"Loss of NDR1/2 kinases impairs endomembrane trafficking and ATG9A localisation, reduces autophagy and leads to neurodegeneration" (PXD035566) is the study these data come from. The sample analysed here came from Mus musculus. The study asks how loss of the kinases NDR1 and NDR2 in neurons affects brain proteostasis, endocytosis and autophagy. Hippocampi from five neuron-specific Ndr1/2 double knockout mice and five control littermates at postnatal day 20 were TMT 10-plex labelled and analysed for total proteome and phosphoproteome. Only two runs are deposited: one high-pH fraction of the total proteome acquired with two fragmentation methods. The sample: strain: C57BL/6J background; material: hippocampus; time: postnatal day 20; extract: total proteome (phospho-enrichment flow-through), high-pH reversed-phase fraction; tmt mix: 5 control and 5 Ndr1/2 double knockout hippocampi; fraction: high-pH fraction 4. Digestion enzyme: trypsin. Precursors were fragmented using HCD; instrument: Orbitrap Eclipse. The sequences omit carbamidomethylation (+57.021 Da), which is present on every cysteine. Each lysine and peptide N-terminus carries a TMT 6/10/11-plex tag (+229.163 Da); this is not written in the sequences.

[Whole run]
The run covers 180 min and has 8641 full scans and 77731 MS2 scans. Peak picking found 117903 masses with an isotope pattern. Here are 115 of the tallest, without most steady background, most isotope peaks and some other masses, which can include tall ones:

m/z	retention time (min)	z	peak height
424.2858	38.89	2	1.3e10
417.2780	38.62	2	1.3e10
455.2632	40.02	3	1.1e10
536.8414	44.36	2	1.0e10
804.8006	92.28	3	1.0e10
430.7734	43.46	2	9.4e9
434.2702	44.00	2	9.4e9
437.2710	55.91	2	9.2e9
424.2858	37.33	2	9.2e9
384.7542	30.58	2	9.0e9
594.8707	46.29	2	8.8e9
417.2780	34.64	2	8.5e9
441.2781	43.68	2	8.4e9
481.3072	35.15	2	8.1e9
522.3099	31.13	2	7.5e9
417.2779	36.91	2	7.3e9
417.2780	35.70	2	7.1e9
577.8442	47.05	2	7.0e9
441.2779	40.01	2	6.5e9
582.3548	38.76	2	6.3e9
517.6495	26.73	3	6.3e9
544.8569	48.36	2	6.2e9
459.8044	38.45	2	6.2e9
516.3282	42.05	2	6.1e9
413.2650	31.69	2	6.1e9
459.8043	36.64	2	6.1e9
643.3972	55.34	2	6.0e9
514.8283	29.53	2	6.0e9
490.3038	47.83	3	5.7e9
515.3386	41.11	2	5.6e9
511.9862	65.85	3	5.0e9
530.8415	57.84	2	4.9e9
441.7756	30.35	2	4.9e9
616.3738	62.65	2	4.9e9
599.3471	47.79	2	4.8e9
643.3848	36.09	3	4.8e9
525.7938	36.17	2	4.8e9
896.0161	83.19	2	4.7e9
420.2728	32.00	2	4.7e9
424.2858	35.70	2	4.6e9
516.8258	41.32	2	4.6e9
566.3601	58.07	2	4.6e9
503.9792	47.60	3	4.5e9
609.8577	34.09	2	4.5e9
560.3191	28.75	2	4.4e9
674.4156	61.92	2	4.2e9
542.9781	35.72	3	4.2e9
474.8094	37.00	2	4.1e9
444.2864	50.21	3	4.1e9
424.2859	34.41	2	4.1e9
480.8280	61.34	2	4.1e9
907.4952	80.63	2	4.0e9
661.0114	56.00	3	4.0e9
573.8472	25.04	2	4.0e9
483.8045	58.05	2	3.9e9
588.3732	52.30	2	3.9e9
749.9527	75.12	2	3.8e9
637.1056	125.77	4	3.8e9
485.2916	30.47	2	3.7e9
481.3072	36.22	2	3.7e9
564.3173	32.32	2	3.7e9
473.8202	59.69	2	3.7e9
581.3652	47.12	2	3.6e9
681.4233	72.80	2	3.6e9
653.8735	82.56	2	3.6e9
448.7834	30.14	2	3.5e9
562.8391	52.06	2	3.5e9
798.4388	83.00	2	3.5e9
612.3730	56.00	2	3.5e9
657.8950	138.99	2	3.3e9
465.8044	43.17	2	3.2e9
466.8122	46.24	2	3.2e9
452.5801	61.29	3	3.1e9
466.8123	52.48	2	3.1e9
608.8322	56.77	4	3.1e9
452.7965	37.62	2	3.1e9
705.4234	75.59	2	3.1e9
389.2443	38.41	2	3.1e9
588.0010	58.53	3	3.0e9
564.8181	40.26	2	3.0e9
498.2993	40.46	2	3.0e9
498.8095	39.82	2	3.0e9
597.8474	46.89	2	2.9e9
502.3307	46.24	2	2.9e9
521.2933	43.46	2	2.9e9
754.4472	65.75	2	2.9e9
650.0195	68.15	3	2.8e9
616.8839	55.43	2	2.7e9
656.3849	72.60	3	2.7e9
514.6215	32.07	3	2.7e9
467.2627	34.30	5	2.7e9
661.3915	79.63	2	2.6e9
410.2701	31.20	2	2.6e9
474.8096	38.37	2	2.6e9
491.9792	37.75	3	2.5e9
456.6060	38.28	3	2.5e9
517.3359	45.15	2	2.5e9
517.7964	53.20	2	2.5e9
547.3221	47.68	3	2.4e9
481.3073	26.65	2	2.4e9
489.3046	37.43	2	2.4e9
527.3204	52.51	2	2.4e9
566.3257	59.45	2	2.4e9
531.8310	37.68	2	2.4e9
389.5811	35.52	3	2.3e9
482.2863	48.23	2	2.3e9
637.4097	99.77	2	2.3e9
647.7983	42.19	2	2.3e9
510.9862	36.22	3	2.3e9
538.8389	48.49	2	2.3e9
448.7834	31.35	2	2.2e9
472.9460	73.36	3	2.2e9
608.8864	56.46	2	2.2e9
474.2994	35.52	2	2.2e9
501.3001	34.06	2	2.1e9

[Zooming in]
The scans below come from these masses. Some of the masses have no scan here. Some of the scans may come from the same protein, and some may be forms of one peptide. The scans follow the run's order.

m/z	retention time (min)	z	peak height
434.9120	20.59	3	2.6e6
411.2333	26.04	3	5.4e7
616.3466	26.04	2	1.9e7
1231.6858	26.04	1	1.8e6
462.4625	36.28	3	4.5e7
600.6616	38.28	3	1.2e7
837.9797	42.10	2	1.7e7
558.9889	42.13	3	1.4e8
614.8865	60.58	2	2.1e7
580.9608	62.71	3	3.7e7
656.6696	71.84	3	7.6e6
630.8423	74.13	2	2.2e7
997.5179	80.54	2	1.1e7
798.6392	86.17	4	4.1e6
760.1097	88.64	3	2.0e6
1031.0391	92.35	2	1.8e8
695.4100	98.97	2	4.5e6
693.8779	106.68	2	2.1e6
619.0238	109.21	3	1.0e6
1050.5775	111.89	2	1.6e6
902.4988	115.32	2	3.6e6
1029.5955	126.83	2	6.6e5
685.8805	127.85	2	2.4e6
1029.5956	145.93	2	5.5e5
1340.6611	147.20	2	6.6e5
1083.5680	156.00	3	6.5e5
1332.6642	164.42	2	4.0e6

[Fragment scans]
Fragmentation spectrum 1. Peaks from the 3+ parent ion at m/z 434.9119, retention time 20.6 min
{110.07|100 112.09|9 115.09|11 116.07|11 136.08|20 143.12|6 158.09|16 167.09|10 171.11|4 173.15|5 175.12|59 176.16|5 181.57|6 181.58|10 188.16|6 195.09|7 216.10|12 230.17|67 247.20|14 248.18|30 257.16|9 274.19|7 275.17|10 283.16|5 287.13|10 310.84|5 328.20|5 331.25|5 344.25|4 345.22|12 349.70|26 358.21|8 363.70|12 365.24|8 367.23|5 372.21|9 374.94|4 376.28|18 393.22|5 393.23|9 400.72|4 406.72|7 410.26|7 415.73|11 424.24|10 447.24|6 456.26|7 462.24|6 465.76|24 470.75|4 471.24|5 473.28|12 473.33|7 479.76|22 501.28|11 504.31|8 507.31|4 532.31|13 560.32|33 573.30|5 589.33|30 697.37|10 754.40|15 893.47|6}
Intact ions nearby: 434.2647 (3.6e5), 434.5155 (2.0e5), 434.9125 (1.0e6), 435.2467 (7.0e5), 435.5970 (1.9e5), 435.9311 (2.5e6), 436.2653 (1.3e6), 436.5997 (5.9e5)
Interpretation: YRGHSQAVR [almost certain, 99%]
From: Katanin p80 WD40 repeat-containing subunit B1 (Katnb1, Q8BG40)
Matched peaks: imm H at 110.07; tag ion at 230.17; y1 at 175.12; y5 at 560.32; b3-NH3 at 589.33; b6(2+) at 479.76; imm Y at 136.08; y1-NH3 at 158.09; y7 at 754.40; b2-NH3 at 532.31; b4-NH3(2+) at 363.70; int. SQ at 216.10; y4 at 473.28; y3 at 345.22; b5(2+) at 415.73; int. SQA at 287.13; y6 at 697.37; b2(2+) at 275.17; int. GH-CO at 167.09; b1 at 393.23; y2-NH3 at 257.16; b4(2+) at 372.21; imm R-NH3 at 112.09; a1 at 365.24; b5-H2O(2+) at 406.72; int. GH at 195.09; y4-NH3 at 456.26; y2 at 274.19; y8-NH3(2+) at 447.24; int. AV-CO at 143.12; y8-NH3 at 893.47; y3-NH3 at 328.20; b6-NH3(2+) at 471.24; b6-H2O(2+) at 470.75; int. AV at 171.11

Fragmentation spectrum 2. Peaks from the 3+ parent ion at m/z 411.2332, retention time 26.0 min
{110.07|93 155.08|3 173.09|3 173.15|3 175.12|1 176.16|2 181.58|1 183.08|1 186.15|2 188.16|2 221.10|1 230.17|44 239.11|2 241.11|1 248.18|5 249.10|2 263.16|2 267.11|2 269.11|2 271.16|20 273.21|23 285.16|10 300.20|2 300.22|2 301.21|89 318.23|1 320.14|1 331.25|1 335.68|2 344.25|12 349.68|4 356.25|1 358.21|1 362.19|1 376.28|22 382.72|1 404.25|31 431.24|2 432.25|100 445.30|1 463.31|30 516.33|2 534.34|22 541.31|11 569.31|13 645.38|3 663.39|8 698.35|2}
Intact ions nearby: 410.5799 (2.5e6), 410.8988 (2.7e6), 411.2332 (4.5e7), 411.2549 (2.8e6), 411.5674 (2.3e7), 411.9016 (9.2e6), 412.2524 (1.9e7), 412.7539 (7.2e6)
Interpretation: AMHEASK [almost certain, 99%]
From: Myc box-dependent-interacting protein 1 (Bin1, O08539)
Matched peaks: b2 at 432.25; imm H at 110.07; b1 at 301.21; tag ion at 230.17; a2 at 404.25; y2 at 463.31; a1 at 273.21; y3 at 534.34; y1 at 376.28; b3 at 569.31; a3 at 541.31; b3(2+) at 285.16; y4 at 663.39; b4(2+) at 349.68; y4-H2O at 645.38; int. HE-H2O at 249.10; int. HE at 267.11; int. HE-CO at 239.11; int. MH at 269.11; y3-H2O at 516.33; b4 at 698.35; y2-H2O at 445.30; int. MH-CO at 241.11

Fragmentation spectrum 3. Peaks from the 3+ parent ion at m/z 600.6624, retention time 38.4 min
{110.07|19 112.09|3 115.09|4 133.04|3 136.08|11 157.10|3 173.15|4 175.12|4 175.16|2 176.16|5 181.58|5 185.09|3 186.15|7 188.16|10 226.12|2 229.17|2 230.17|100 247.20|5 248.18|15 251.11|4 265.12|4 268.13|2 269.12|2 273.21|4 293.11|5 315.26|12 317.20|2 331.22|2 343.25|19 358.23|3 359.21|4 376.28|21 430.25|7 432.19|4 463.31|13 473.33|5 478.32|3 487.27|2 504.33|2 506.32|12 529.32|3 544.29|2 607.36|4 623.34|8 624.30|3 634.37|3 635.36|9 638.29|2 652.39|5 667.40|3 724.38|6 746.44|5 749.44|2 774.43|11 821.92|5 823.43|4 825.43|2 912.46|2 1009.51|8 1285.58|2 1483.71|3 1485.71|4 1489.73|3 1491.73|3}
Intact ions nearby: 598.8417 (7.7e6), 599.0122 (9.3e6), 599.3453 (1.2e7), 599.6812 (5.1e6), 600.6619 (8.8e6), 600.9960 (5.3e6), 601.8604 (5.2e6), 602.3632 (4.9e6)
Interpretation: IYERPSTTCSK [almost certain, 99%]
From: Katanin p80 WD40 repeat-containing subunit B1 (Katnb1, Q8BG40)
Matched peaks: tag ion at 230.17; y1 at 376.28; b1 at 343.25; y2 at 463.31; a1 at 315.26; b2 at 506.32; b4-NH3 at 774.43; imm Y at 136.08; b3 at 635.36; y3 at 623.34; y7 at 1009.51; y4 at 724.38; a3 at 607.36; imm C(cam) at 133.04; imm R-NH3 at 112.09; a2 at 478.32; y6 at 912.46; y5 at 825.43

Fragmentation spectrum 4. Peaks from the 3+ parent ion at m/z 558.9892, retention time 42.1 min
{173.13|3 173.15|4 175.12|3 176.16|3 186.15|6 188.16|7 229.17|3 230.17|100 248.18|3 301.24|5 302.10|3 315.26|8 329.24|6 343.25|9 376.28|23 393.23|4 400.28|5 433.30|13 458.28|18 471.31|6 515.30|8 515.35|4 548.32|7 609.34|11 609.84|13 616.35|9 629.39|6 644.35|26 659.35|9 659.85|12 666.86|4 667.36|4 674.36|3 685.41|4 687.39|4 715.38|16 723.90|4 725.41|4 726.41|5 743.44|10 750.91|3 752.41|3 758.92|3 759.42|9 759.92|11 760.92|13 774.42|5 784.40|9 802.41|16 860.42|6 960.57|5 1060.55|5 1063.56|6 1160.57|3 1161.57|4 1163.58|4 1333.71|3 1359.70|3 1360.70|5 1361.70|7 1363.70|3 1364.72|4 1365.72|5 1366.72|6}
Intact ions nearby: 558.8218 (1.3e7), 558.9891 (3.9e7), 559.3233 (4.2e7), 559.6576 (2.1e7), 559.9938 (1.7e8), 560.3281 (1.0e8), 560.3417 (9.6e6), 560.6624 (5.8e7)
Interpretation: LDGEASINNRK [almost certain, 99%]
From: Activator of 90 kDa heat shock protein ATPase homolog 1 (Ahsa1, Q8BK64)
Matched peaks: tag ion at 230.17; b4 at 644.35; y1 at 376.28; b2 at 458.28; b5 at 715.38; b6 at 802.41; y9(2+) 13C at 609.84; y9(2+) at 609.34; y4-NH3 at 743.44; a4 at 616.35; b1 at 343.25; b6-H2O at 784.40; b3 at 515.30; a1 at 315.26; y3-NH3 at 629.39; a6 at 774.42; y6 at 960.57; y10(2+) 13C at 667.36; y2-NH3 at 515.35; a5 at 687.39; y10(2+) at 666.86; int. DGE at 302.10

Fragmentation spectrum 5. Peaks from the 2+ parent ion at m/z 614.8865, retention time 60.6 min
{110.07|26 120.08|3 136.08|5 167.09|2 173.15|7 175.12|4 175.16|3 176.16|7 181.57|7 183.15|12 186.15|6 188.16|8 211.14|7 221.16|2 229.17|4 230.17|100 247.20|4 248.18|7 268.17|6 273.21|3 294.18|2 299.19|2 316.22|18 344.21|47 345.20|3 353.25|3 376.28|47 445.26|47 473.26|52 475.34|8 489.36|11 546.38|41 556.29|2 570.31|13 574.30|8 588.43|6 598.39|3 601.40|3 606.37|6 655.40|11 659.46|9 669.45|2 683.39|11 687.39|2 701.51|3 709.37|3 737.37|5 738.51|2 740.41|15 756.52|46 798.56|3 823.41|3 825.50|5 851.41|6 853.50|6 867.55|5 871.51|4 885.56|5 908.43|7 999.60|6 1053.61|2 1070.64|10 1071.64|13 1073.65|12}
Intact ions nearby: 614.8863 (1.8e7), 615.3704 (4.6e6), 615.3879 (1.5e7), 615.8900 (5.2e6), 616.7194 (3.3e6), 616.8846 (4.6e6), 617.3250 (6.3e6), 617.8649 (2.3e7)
Interpretation: NEPIGLK [almost certain, 99%]
From: Katanin p80 WD40 repeat-containing subunit B1 (Katnb1, Q8BG40)
Matched peaks: tag ion at 230.17; b2 at 473.26; b1 at 344.21; a2 at 445.26; y1 at 376.28; y5 at 756.52; y3 at 546.38; a1 at 316.22; b5 at 740.41; b3 at 570.31; int. PI-CO at 183.15; a4 at 655.40; y2 at 489.36; b4 at 683.39; y4 at 659.46; int. PI at 211.14; b6 at 853.50; int. PIG at 268.17; precursor-NH3(2+) at 606.37; y6-H2O at 867.55; a6 at 825.50; y6 at 885.56

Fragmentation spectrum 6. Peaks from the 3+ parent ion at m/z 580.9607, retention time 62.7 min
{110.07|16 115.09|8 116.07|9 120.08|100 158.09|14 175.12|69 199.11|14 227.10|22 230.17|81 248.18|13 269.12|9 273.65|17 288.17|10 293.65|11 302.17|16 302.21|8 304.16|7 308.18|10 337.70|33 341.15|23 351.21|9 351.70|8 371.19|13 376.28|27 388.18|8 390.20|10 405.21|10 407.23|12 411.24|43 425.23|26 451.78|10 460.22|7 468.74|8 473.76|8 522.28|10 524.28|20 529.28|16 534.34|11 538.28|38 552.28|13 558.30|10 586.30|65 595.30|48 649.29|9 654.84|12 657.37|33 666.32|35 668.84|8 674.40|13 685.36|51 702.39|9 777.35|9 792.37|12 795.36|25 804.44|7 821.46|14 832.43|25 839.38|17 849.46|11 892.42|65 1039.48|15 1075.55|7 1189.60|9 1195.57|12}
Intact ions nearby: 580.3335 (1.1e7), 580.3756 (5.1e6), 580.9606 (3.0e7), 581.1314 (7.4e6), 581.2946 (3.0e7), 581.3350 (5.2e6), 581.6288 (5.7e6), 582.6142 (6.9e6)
Interpretation: CRGVFPENFTER [almost certain, 99%]
From: Myc box-dependent-interacting protein 1 (Bin1, O08539)
Matched peaks: imm F at 120.08; tag ion at 230.17; y1 at 175.12; y7 at 892.42; b3-NH3 at 586.30; b4-NH3 at 685.36; b8(2+) at 595.30; b7(2+) at 538.28; y5 at 666.32; b5(2+) at 425.23; y6 at 795.36; b5-NH3 at 832.43; int. PEN at 341.15; int. PE at 227.10; b2(2+) at 273.65; b2-NH3 at 529.28; b3(2+) at 302.17; y8 at 1039.48; y1-NH3 at 158.09; int. PE-CO at 199.11; a5 at 821.46; a4 at 674.40; y4 at 552.28; y10 at 1195.57; b5 at 849.46; b3-NH3(2+) at 293.65; b1 at 390.20; y3 at 405.21; b8 at 1189.60; y6-H2O at 777.35; y5-NH3 at 649.29; b4 at 702.39; b4(2+) at 351.70; b9(2+) at 668.84; y3-NH3 at 388.18; b6(2+) at 473.76; y2 at 304.16; b7 at 1075.55

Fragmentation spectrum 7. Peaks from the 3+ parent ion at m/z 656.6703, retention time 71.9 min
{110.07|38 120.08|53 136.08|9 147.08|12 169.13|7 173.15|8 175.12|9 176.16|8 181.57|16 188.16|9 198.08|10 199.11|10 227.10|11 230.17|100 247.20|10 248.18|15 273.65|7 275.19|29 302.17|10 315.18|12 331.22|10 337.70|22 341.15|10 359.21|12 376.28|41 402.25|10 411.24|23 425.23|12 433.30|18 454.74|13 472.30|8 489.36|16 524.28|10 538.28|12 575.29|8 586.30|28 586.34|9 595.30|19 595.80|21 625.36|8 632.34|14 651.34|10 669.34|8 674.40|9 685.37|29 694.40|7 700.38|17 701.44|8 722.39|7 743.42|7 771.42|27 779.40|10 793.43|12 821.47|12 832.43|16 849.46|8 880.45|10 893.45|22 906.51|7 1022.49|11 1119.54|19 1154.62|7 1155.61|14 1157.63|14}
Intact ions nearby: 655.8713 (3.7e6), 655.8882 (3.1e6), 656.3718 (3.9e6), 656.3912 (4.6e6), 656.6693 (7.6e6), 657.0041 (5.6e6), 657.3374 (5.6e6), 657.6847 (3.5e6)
Against scan 6, this peptide measures about 227.13 Da heavier. Recurring here: scan 6's b2(2+), b3(2+), b5, b5(2+), b7(2+) and b8(2+). Shifted by that mass: scan 6's y1 to 402.25 (y3 here), y3 to 632.34 (y5 here), y4 to 779.40 (y6 here), y5 to 893.45 (y7 here), y6 to 1022.49 (y8 here).
Interpretation: CRGVFPENFTERVQ [almost certain, 99%]
From: Myc box-dependent-interacting protein 1 (Bin1, O08539)
Matched peaks: tag ion at 230.17; imm F at 120.08; b4-NH3 at 685.37; b3-NH3 at 586.30; y7 at 893.45; b8(2+) 13C at 595.80; y9 at 1119.54; b8(2+) at 595.30; b5-NH3 at 832.43; y5 at 632.34; b7(2+) at 538.28; a5 at 821.47; b5(2+) at 425.23; y1 at 147.08; y8 at 1022.49; b3(2+) at 302.17; int. PEN at 341.15; y3 at 402.25; y6 at 779.40; b5 at 849.46; b2(2+) at 273.65

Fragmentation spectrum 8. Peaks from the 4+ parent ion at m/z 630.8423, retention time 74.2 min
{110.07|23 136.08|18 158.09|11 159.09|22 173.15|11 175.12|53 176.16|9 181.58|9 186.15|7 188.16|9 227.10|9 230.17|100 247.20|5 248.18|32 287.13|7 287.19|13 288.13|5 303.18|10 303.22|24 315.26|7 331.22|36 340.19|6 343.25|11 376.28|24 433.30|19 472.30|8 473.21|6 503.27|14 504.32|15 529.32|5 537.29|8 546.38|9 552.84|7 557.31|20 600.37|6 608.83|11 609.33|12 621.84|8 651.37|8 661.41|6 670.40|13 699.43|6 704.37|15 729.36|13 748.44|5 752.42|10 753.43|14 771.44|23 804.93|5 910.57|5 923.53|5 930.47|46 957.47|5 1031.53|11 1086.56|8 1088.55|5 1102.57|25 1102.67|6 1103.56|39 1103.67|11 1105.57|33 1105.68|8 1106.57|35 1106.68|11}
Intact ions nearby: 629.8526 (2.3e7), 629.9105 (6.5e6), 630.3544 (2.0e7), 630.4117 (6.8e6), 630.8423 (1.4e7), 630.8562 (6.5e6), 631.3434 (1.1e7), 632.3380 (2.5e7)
Interpretation: unknown
Some peaks fit a peptide that may have been co-isolated: TPELTWER (2+), giving y1 at 175.12; b3 at 557.31; b4 at 670.40; y5 at 704.37; b5 at 771.44; y7 at 930.47; b7 at 1086.56

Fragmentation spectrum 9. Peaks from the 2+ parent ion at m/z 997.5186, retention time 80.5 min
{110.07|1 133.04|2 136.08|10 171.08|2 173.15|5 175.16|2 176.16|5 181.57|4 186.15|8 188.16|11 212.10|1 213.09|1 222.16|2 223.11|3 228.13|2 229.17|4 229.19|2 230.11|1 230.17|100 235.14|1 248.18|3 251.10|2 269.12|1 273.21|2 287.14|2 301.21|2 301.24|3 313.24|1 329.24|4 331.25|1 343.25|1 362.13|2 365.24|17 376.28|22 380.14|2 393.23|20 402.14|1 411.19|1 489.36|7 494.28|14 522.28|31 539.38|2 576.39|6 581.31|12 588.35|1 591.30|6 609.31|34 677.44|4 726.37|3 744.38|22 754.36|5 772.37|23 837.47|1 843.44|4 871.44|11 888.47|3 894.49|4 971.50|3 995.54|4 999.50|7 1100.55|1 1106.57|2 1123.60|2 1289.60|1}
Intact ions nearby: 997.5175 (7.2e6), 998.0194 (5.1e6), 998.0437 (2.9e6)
Interpretation: YESYVQTGCTSLK [almost certain, 99%]
From: Katanin p80 WD40 repeat-containing subunit B1 (Katnb1, Q8BG40)
Matched peaks: tag ion at 230.17; b3 at 609.31; b2 at 522.28; b4 at 772.37; a4 at 744.38; y1 at 376.28; b1 at 393.23; a1 at 365.24; a2 at 494.28; a3 at 581.31; b5 at 871.44; imm Y at 136.08; b6 at 999.50; y2 at 489.36; b3-H2O at 591.30; y3 at 576.39; b4-H2O at 754.36; y6 at 894.49; a5 at 843.44; y7 at 995.54; y4 at 677.44; a6 at 971.50; int. SY-CO at 223.11; int. ESY-H2O at 362.13; imm C(cam) at 133.04; int. ESY at 380.14; y8 at 1123.60; int. SY at 251.10; y8-NH3 at 1106.57; int. QTG at 287.14; int. VQ at 228.13; y5 at 837.47; int. QT-H2O at 212.10; b7 at 1100.55; int. QT at 230.11; int. QTG-H2O at 269.12

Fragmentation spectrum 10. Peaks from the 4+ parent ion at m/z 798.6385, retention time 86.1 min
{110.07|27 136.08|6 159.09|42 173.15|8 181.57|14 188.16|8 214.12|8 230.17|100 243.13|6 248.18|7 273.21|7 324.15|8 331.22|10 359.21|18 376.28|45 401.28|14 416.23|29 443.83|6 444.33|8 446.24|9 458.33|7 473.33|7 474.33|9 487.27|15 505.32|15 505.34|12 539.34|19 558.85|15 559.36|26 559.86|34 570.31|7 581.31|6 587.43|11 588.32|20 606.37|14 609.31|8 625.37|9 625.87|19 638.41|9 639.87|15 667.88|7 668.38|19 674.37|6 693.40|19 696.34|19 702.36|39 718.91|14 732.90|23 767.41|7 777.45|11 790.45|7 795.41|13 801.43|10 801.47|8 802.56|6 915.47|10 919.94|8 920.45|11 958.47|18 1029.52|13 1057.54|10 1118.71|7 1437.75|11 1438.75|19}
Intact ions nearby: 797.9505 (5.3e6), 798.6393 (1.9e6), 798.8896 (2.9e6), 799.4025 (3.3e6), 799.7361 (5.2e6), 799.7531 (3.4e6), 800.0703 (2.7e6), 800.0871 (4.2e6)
Interpretation: ADATNVNNWHWTERDASNWSTEK via the M+1 peak [almost certain, 99%]
From: Activator of 90 kDa heat shock protein ATPase homolog 1 (Ahsa1, Q8BK64)
Matched peaks: tag ion at 230.17; y1 at 376.28; imm W at 159.09; b5 at 702.36; b2 at 416.23; imm H at 110.07; b4 at 588.32; y4 at 693.40; b3 at 487.27; y2 at 505.32; y3 at 606.37; b8 at 1029.52; y13(2+) 13C at 920.45; b7 at 915.47; b6 at 801.43; y13(2+) at 919.94; b4-H2O at 570.31; a1 at 273.21; a5 at 674.37

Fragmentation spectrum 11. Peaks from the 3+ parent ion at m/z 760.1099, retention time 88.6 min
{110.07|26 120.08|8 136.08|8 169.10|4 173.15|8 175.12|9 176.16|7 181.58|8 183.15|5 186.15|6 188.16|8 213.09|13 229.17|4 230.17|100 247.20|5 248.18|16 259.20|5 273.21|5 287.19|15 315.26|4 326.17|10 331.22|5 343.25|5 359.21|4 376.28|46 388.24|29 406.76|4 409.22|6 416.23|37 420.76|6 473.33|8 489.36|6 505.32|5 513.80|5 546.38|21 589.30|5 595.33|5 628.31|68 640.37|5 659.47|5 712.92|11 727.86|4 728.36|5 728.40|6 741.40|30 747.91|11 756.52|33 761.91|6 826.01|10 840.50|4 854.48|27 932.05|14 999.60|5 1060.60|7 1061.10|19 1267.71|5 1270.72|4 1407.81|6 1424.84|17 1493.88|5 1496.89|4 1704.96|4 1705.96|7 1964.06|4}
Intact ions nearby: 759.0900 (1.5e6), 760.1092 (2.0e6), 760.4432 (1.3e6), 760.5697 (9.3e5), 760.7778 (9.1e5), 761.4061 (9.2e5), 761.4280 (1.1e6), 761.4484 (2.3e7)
Against scan 5, the neutral mass is about 1049.55 Da heavier. The peaks in common include that scan's y1, y2, y3, y4 and y5.
Interpretation: GEPDIIPATRNEPIGLK [almost certain, 99%]
From: Katanin p80 WD40 repeat-containing subunit B1 (Katnb1, Q8BG40)
Matched peaks: tag ion at 230.17; b4 at 628.31; y1 at 376.28; b2 at 416.23; y5 at 756.52; b5 at 741.40; a2 at 388.24; b6 at 854.48; y3 at 546.38; y11 at 1424.84; b1 at 287.19; y15(2+) at 932.05; int. PD at 213.09; y11(2+) at 712.92; y13(2+) at 826.01; int. PDI at 326.17; y11-NH3 at 1407.81; y2 at 489.36; b12(2+) at 761.91; b10(2+) at 640.37; y4 at 659.47; a1 at 259.20; y7 at 999.60; int. PA at 169.10

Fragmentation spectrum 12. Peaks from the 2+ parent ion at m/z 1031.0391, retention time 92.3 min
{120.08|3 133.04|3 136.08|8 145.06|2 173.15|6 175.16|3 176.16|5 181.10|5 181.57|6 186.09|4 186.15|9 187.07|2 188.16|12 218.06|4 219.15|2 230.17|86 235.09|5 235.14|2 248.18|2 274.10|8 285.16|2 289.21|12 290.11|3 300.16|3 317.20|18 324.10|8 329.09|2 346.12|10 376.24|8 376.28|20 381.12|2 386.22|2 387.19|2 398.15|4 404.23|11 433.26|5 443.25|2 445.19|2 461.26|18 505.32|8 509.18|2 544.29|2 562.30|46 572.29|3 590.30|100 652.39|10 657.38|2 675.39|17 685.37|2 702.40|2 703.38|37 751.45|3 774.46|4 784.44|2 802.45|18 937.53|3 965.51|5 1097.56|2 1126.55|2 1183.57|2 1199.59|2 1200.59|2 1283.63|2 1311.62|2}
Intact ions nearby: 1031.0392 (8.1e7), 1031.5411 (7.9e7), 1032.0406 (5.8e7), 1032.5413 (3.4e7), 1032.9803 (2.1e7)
Interpretation: SSGEIVYCGQVFEK [almost certain, 99%]
From: Large ribosomal subunit protein eL20 (Rpl18a, P62717)
Matched peaks: b4 at 590.30; tag ion at 230.17; a4 at 562.30; b5 at 703.38; y1 at 376.28; b6 at 802.45; b1 at 317.20; b3 at 461.26; a5 at 675.39; a1 at 289.21; b2 at 404.23; int. CGQ at 346.12; y3 at 652.39; imm Y at 136.08; a2 at 376.24; int. SGE at 274.10; int. YC at 324.10; y2 at 505.32; a3 at 433.26; b7 at 965.51; a6 at 774.46; int. GQ at 186.09; int. CG at 218.06; imm F at 120.08; imm C(cam) at 133.04; int. GEI at 300.16; b4-H2O at 572.29; y4 at 751.45; int. GE at 187.07; int. SGEI at 387.19; int. GQV at 285.16; int. SG at 145.06; b2-H2O at 386.22; int. YCGQ at 509.18; b3-H2O at 443.25; int. YCG at 381.12; b5-H2O at 685.37; int. CGQV at 445.19; b6-H2O at 784.44

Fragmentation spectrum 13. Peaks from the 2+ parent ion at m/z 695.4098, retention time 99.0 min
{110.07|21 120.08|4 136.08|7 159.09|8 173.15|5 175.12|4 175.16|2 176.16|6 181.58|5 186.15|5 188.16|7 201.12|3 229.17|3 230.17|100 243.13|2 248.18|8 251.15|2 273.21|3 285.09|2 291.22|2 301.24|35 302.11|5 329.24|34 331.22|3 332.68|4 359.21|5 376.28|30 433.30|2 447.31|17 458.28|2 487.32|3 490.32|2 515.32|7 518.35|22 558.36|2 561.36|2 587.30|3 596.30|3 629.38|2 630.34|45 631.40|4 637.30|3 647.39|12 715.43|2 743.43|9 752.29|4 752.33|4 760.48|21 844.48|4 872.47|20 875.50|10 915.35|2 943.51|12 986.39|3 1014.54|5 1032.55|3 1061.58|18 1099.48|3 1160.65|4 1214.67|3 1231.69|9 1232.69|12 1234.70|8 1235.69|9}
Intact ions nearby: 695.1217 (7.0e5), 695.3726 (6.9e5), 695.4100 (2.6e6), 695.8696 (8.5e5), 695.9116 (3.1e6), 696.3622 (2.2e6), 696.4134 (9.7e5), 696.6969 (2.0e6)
Interpretation: VWDLEAAK [almost certain, 99%]
From: Katanin p80 WD40 repeat-containing subunit B1 (Katnb1, Q8BG40)
Matched peaks: tag ion at 230.17; b3 at 630.34; a1 at 301.24; b1 at 329.24; y1 at 376.28; y3 at 518.35; y5 at 760.48; b5 at 872.47; y7 at 1061.58; y2 at 447.31; b6 at 943.51; y4 at 647.39; y6 at 875.50; b4 at 743.43; imm W at 159.09; b2 at 515.32; b7 at 1014.54; int. WD at 302.11; a5 at 844.48; a2 at 487.32; y4-H2O at 629.38; int. LE at 243.13; a4 at 715.43

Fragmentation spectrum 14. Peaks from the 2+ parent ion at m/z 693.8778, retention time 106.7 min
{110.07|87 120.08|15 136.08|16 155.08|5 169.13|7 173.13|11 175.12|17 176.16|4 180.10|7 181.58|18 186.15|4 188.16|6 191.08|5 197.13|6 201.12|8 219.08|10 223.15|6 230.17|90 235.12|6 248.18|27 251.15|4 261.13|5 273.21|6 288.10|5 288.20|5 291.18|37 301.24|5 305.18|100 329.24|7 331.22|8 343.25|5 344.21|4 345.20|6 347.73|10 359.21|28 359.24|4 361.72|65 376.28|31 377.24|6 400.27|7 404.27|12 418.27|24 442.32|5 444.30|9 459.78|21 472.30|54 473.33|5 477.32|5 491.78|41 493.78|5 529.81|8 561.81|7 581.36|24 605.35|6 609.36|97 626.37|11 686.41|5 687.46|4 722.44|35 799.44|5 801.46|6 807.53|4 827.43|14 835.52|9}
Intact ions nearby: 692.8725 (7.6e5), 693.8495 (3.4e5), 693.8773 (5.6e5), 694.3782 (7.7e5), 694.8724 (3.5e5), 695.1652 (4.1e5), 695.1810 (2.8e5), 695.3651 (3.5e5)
Interpretation: ELHLLM(ox)ASLD [almost certain, 98%]
From: Katanin p80 WD40 repeat-containing subunit B1 (Katnb1, Q8BG40)
Matched peaks: b3 at 609.36; tag ion at 230.17; imm H at 110.07; b2 at 472.30; b6(2+) at 491.78; b4 at 722.44; b1 at 359.21; a3 at 581.36; b5(2+) at 418.27; a2 at 444.30; b5 at 835.52; a1 at 331.22; b8-H2O(2+) at 561.81; a5 at 807.53

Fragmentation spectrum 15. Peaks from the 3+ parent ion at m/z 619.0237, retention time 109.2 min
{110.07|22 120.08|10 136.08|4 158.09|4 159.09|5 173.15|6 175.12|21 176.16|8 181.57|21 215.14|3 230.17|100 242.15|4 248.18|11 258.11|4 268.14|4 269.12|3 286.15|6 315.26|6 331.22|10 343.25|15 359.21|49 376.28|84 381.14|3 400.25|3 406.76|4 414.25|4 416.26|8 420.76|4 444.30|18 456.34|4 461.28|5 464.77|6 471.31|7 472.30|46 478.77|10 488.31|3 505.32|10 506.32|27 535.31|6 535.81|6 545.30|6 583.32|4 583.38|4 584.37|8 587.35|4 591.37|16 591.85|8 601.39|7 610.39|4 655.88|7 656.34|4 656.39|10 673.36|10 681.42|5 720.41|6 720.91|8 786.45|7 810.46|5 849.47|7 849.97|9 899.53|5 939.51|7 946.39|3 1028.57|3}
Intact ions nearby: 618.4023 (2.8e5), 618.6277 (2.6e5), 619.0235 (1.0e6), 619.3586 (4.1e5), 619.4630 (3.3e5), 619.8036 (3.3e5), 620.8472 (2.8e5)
Interpretation: LQRAEELIQEIQR [almost certain, 99%]
From: Rab GTPase-binding effector protein 2 (Rabep2, Q91WG2)
Matched peaks: tag ion at 230.17; y1 at 175.12; b1 at 343.25; y5 at 673.36; b6(2+) at 478.77; b9(2+) 13C at 656.39; y3 at 416.26; b8(2+) at 591.85; b10(2+) 13C at 720.91; y6 at 786.45; b9(2+) at 655.88; b2 at 471.31; b6-NH3 at 939.51; b7(2+) 13C at 535.81; b7(2+) at 535.31; y2-NH3 at 286.15; a1 at 315.26; b10(2+) at 720.41; y4 at 545.30; b4-NH3 at 681.42; b5-NH3 at 810.46; y7 at 899.53; b3-NH3 at 610.39; y1-NH3 at 158.09; y5-NH3 at 656.34; b5(2+) at 414.25; y8 at 1028.57

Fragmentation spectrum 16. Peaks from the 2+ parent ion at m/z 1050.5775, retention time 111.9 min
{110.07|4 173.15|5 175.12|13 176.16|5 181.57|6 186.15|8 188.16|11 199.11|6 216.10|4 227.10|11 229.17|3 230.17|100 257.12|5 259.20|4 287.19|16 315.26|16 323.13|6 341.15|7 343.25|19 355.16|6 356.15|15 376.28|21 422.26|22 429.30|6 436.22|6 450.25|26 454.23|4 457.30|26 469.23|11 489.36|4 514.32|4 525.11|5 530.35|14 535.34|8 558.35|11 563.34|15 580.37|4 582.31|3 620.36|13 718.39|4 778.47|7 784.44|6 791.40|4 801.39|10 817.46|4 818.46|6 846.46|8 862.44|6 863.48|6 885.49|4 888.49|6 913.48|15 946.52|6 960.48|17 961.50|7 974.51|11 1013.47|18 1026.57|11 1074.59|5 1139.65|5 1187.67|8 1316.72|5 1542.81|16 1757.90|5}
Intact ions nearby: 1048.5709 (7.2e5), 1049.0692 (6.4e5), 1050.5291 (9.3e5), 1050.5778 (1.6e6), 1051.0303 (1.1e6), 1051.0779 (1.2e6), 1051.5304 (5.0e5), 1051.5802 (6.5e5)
Interpretation: LNTPEELIVAGSQSGSIR [almost certain, 99%]
From: Katanin p80 WD40 repeat-containing subunit B1 (Katnb1, Q8BG40)
Matched peaks: tag ion at 230.17; b2 at 457.30; b1 at 343.25; a1 at 315.26; y15 at 1542.81; int. PEE at 356.15; b6 at 913.48; a3 at 530.35; y1 at 175.12; int. PEEL at 469.23; b3 at 558.35; b7 at 1026.57; y12 at 1187.67; y10 at 961.50; a2 at 429.30; y9 at 862.44; b5 at 784.44; b8 at 1139.65; y13 at 1316.72; y11 at 1074.59; y17 at 1757.90; y8 at 791.40; int. AGS at 216.10; a6 at 885.49; int. PEELI at 582.31

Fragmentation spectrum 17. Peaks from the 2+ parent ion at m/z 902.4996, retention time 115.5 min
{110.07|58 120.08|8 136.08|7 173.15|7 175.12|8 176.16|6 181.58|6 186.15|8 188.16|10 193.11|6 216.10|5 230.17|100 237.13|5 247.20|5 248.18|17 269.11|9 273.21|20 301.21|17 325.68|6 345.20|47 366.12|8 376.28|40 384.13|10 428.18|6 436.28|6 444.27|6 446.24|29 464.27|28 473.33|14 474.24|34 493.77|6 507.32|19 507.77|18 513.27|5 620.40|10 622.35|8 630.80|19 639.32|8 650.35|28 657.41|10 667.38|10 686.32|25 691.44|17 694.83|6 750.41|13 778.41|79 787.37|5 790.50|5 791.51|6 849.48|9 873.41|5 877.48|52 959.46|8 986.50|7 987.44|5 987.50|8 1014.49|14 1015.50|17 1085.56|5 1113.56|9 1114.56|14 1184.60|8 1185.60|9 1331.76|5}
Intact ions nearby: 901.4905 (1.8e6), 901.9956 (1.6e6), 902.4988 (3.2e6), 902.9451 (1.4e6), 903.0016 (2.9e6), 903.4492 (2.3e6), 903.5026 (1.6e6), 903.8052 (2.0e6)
Interpretation: DEPDTNLVALMK [almost certain, 99%]
From: Activator of 90 kDa heat shock protein ATPase homolog 1 (Ahsa1, Q8BK64)
Matched peaks: tag ion at 230.17; b1 at 345.20; y1 at 376.28; b2 at 474.24; a2 at 446.24; b4 at 686.32; y2 at 507.32; y4 at 691.44; b7 13C at 1015.50; b7 at 1014.49; y3 at 620.40; b9 13C at 1185.60; b8 at 1113.56; b9 at 1184.60; a7 at 986.50; int. PDTN at 428.18; y5 at 790.50; b5 at 787.37; a8 at 1085.56

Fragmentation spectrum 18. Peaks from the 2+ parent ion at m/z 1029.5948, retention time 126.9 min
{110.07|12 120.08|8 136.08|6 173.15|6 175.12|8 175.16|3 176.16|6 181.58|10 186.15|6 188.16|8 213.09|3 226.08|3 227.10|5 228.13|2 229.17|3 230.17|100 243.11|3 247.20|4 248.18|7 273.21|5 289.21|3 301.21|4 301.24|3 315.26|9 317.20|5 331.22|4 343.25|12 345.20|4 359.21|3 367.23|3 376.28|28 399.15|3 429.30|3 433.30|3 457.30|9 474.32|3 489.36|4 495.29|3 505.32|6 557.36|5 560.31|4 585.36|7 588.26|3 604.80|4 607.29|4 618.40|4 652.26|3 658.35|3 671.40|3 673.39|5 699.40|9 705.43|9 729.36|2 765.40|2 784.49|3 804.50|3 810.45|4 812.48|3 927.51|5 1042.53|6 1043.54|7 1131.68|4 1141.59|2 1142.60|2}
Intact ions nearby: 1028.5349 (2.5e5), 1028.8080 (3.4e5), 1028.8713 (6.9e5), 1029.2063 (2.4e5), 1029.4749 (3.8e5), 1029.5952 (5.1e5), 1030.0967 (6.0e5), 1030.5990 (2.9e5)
Interpretation: LNQNLN(deam)DVLVSLEK [almost certain, 99%]
From: Myc box-dependent-interacting protein 1 (Bin1, O08539)
Matched peaks: tag ion at 230.17; y1 at 376.28; b1 at 343.25; b2 at 457.30; a1 at 315.26; y4 at 705.43; b4 at 699.40; b3 at 585.36; b7 13C at 1043.54; b7 at 1042.53; y2 at 505.32; a3 at 557.36; b6 at 927.51; y8 at 1131.68; y3 at 618.40; b5 at 812.48; y5 at 804.50; a4 at 671.40; a5 at 784.49; a2 at 429.30

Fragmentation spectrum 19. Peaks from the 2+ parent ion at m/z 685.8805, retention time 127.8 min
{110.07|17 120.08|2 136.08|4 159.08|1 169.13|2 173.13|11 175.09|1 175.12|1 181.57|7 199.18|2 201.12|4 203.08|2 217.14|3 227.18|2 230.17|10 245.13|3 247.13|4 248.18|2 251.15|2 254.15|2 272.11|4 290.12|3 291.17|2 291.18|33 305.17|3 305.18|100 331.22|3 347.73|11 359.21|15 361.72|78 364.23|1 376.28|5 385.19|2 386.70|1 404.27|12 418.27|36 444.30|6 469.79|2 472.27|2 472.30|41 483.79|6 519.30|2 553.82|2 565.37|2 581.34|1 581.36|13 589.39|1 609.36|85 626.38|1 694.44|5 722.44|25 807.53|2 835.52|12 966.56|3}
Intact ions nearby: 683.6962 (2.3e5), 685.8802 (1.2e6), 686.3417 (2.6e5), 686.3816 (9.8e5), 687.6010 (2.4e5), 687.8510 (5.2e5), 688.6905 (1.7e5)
Against scan 14, this peptide measures about 15.99 Da lighter. The peaks in common include scan 14's b1, b2, b3, b4, b5 and b5(2+). Moved by the same mass, divided by the ion's charge: scan 14's b6(2+) to 483.79.
Interpretation: ELHLLMASLD [almost certain, 99%]
From: Katanin p80 WD40 repeat-containing subunit B1 (Katnb1, Q8BG40)
Matched peaks: b3 at 609.36; b2 at 472.30; b5(2+) at 418.27; b4 at 722.44; imm H at 110.07; b1 at 359.21; a3 at 581.36; b5 at 835.52; int. SL-CO at 173.13; tag ion at 230.17; a2 at 444.30; b6(2+) at 483.79; a4 at 694.44; int. SL at 201.12; y2 at 247.13; int. MAS-H2O at 272.11; b6 at 966.56; int. LM-CO at 217.14; a1 at 331.22; int. MAS at 290.12; int. LM at 245.13; b8-H2O(2+) at 553.82; a5 at 807.53; int. MA at 203.08; int. LL at 227.18; int. LL-CO at 199.18; int. LH at 251.15; b7(2+) at 519.30; int. AS at 159.08; int. LHL at 364.23; int. MA-CO at 175.09

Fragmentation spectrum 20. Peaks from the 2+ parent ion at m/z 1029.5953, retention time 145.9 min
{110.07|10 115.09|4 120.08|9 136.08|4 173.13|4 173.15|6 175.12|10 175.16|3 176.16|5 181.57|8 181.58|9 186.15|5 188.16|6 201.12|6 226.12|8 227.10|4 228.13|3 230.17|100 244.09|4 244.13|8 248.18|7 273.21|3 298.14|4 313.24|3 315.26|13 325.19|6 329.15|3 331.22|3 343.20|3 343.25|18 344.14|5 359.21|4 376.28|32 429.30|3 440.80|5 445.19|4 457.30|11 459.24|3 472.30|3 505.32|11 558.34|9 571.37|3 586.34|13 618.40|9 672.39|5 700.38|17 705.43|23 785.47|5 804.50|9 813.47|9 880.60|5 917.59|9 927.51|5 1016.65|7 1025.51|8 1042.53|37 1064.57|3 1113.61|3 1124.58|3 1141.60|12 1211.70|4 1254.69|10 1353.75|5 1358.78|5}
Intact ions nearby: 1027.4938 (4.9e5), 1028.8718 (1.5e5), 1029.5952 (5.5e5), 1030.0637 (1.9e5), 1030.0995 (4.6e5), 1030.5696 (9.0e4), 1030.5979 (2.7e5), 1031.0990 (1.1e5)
Same precursor as scan 18, but 19 min later. A modification may sit on another residue here, which would move the fragments between the two sites. The peaks in common include scan 18's b2, b6, b7, y1, y2, y3, y4 and y5.
Interpretation: LNQ(deam)NLNDVLVSLEK [highly likely, 95%]
From: Myc box-dependent-interacting protein 1 (Bin1, O08539)
Matched peaks: tag ion at 230.17; b7 at 1042.53; y1 at 376.28; y4 at 705.43; b1 at 343.25; b4 at 700.38; b3 at 586.34; a1 at 315.26; b8 at 1141.60; y2 at 505.32; b2 at 457.30; b9 at 1254.69; y6 at 917.59; y5 at 804.50; a3 at 558.34; y3 at 618.40; b5 at 813.47; b7-NH3 at 1025.51; y7 at 1016.65; int. SL at 201.12; b6 at 927.51; a5 at 785.47; a4 at 672.39; b10 at 1353.75; int. SL-CO at 173.13; int. NQ(deam) at 244.09; a2 at 429.30; int. NDV at 329.15; b8-NH3 at 1124.58; int. NL at 228.13; a8 at 1113.61

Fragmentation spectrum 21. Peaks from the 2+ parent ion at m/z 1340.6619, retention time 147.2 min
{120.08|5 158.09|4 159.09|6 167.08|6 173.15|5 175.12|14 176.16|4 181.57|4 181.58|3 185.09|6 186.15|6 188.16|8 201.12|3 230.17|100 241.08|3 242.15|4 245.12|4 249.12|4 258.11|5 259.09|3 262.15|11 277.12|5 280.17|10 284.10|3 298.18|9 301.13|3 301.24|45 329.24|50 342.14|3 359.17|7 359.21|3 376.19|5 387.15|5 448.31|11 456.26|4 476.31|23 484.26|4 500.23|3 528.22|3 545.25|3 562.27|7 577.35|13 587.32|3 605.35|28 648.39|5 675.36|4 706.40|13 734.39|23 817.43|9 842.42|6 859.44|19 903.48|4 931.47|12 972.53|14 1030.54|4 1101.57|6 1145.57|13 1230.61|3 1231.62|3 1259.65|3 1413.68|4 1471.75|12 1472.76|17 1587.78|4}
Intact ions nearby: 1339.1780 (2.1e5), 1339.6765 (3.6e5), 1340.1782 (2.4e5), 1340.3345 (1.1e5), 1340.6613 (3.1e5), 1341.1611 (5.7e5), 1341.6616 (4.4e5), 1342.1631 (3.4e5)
Interpretation: VFEEM(ox)NVDLQEELPSLWNSR [almost certain, 99%]
From: Myc box-dependent-interacting protein 1 (Bin1, O08539)
Matched peaks: tag ion at 230.17; b1 at 329.24; a1 at 301.24; b3 at 605.35; b4 at 734.39; b2 at 476.31; y7 at 859.44; y12 13C at 1472.76; y1 at 175.12; y8 at 972.53; a3 at 577.35; b8-CH4SO at 1145.57; a4 at 706.40; y12 at 1471.75; b6-CH4SO at 931.47; y2 at 262.15; a2 at 448.31; int. LPS-H2O at 280.17; b5-CH4SO at 817.43; int. LPS at 298.18; y3-NH3 at 359.17; y4 at 562.27; int. PS at 185.09; int. PS-H2O at 167.08; y9 at 1101.57; imm W at 159.09; y7-NH3 at 842.42; y3 at 376.19; int. QEE at 387.15; imm F at 120.08; int. QE at 258.11; int. FE at 277.12; y1-NH3 at 158.09; y5 at 675.36; b7-CH4SO at 1030.54; y2-NH3 at 245.12; int. PSLW at 484.26; int. FE-CO at 249.12; int. LQ at 242.15; y4-NH3 at 545.25; int. EE at 259.09; int. EE-H2O at 241.08; int. WN at 301.13; int. SL at 201.12; y10 13C at 1231.62; y10 at 1230.61; int. LQEE at 500.23

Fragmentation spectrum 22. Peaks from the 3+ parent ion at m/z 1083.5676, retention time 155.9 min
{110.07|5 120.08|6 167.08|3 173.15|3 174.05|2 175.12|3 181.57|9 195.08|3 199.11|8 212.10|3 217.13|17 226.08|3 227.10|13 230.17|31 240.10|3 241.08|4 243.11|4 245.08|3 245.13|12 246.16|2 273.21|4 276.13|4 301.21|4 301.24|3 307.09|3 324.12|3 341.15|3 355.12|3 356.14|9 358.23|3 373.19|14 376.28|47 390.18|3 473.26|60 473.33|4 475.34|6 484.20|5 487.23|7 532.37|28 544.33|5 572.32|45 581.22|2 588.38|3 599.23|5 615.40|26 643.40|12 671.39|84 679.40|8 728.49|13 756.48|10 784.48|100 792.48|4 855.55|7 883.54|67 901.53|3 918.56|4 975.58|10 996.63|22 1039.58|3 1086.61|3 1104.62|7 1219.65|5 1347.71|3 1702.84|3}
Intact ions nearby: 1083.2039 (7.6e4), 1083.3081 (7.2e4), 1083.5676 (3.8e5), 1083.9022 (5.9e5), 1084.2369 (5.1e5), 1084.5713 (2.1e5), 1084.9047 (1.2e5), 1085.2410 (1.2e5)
Interpretation: AGDVVLVIPFQNPEEQDEGW(kyn)LM(ox)GVK [highly likely, 85%]
From: Myc box-dependent-interacting protein 1 (Bin1, O08539)
Matched peaks: b6 at 784.48; b5 at 671.39; b7 at 883.54; b3 at 473.26; y1 at 376.28; b4 at 572.32; tag ion at 230.17; y3 at 532.37; y4-CH4SO at 615.40; b8 at 996.63; int. PF-CO at 217.13; int. PFQ at 373.19; y5-CH4SO at 728.49; int. PE at 227.10; a5 at 643.40; int. PF at 245.13; y7-CH4SO at 975.58; a6 at 756.48; int. PEE at 356.14; y4 at 679.40; int. PE-CO at 199.11; a7 at 855.55; y8-CH4SO at 1104.62; int. PFQN at 487.23; imm F at 120.08; y2 at 475.34; a4 at 544.33; int. PEEQ at 484.20; y9-CH4SO at 1219.65; int. PEEQD at 599.23; int. QN at 243.11; int. FQ at 276.13; b1 at 301.21; y5 at 792.48; a1 at 273.21; y6-CH4SO at 918.56; y7 at 1039.58; int. NP at 212.10; int. DE at 245.08; b2 at 358.23; int. FQN at 390.18; y10-CH4SO at 1347.71; int. NPE at 341.15; y13-CH4SO at 1702.84

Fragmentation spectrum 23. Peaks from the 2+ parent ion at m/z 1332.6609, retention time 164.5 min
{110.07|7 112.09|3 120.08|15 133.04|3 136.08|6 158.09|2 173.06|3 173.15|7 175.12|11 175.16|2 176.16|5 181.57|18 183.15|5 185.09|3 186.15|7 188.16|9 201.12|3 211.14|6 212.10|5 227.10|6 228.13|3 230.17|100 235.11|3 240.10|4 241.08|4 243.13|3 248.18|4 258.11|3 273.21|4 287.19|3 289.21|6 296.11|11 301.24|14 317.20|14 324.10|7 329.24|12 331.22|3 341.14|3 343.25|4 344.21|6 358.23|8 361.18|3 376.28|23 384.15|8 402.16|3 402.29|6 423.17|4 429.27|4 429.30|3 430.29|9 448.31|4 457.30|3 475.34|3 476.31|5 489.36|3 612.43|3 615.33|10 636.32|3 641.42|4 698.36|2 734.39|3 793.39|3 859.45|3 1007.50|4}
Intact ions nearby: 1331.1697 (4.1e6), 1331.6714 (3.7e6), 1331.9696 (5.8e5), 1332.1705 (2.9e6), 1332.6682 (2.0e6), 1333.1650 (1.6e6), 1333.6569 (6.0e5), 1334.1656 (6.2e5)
Relative to scan 21, this peptide measures about 16.00 Da lighter. The peaks in common include that scan's b1, b2, b4, y1 and y7.
Interpretation: VFEEMNVDLQEELPSLWNSR [highly likely, 90%]
From: Myc box-dependent-interacting protein 1 (Bin1, O08539)
Matched peaks: tag ion at 230.17; imm F at 120.08; a1 at 301.24; b1 at 329.24; y1 at 175.12; b2 at 476.31; a2 at 448.31; imm R-NH3 at 112.09; y7 at 859.45; b4 at 734.39; y1-NH3 at 158.09

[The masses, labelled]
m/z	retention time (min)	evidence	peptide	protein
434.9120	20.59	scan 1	YRGHSQAVR	Katnb1
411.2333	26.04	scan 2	AMHEASK	Bin1
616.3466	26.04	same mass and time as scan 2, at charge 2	AMHEASK	Bin1
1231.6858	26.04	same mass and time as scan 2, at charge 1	AMHEASK	Bin1
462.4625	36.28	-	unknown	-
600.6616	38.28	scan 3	IYERPSTTCSK	Katnb1
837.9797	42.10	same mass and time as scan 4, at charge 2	LDGEASINNRK	Ahsa1
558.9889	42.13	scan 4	LDGEASINNRK	Ahsa1
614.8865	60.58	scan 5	NEPIGLK	Katnb1
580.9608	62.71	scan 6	CRGVFPENFTER	Bin1
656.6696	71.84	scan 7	CRGVFPENFTERVQ	Bin1
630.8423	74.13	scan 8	unknown	-
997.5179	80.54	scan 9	YESYVQTGCTSLK	Katnb1
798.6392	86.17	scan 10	ADATNVNNWHWTERDASNWSTEK via the M+1 peak	Ahsa1
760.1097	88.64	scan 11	GEPDIIPATRNEPIGLK	Katnb1
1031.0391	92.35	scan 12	SSGEIVYCGQVFEK	Rpl18a
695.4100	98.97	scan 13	VWDLEAAK	Katnb1
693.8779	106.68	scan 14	ELHLLM(ox)ASLD	Katnb1
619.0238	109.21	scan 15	LQRAEELIQEIQR	Rabep2
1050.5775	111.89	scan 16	LNTPEELIVAGSQSGSIR	Katnb1
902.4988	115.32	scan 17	DEPDTNLVALMK	Ahsa1
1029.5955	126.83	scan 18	LNQNLN(deam)DVLVSLEK	Bin1
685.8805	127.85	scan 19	ELHLLMASLD	Katnb1
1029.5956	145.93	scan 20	LNQ(deam)NLNDVLVSLEK	Bin1
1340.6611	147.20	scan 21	VFEEM(ox)NVDLQEELPSLWNSR	Bin1
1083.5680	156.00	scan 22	AGDVVLVIPFQNPEEQDEGW(kyn)LM(ox)GVK	Bin1
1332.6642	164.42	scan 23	VFEEMNVDLQEELPSLWNSR	Bin1

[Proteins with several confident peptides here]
- Scans 1, 3, 5, 9, 11, 13, 14, 16 and 19: 8 peptides of Katanin p80 WD40 repeat-containing subunit B1 (Katnb1, Q8BG40). These scans cover residues 71-96, 143-151, 336-346, 453-469, 574-586 and 649-658 of its 658 residues.
- Scans 2, 6, 7, 18, 20, 21, 22 and 23: 6 peptides of Myc box-dependent-interacting protein 1 (Bin1, O08539). These scans cover residues 74-80, 215-234, 259-272, 538-562 and 575-588 of its 588 residues.
- Scans 4, 10 and 17: 3 peptides of Activator of 90 kDa heat shock protein ATPase homolog 1 (Ahsa1, Q8BK64). These scans cover residues 17-39, 64-74 and 126-137 of its 338 residues.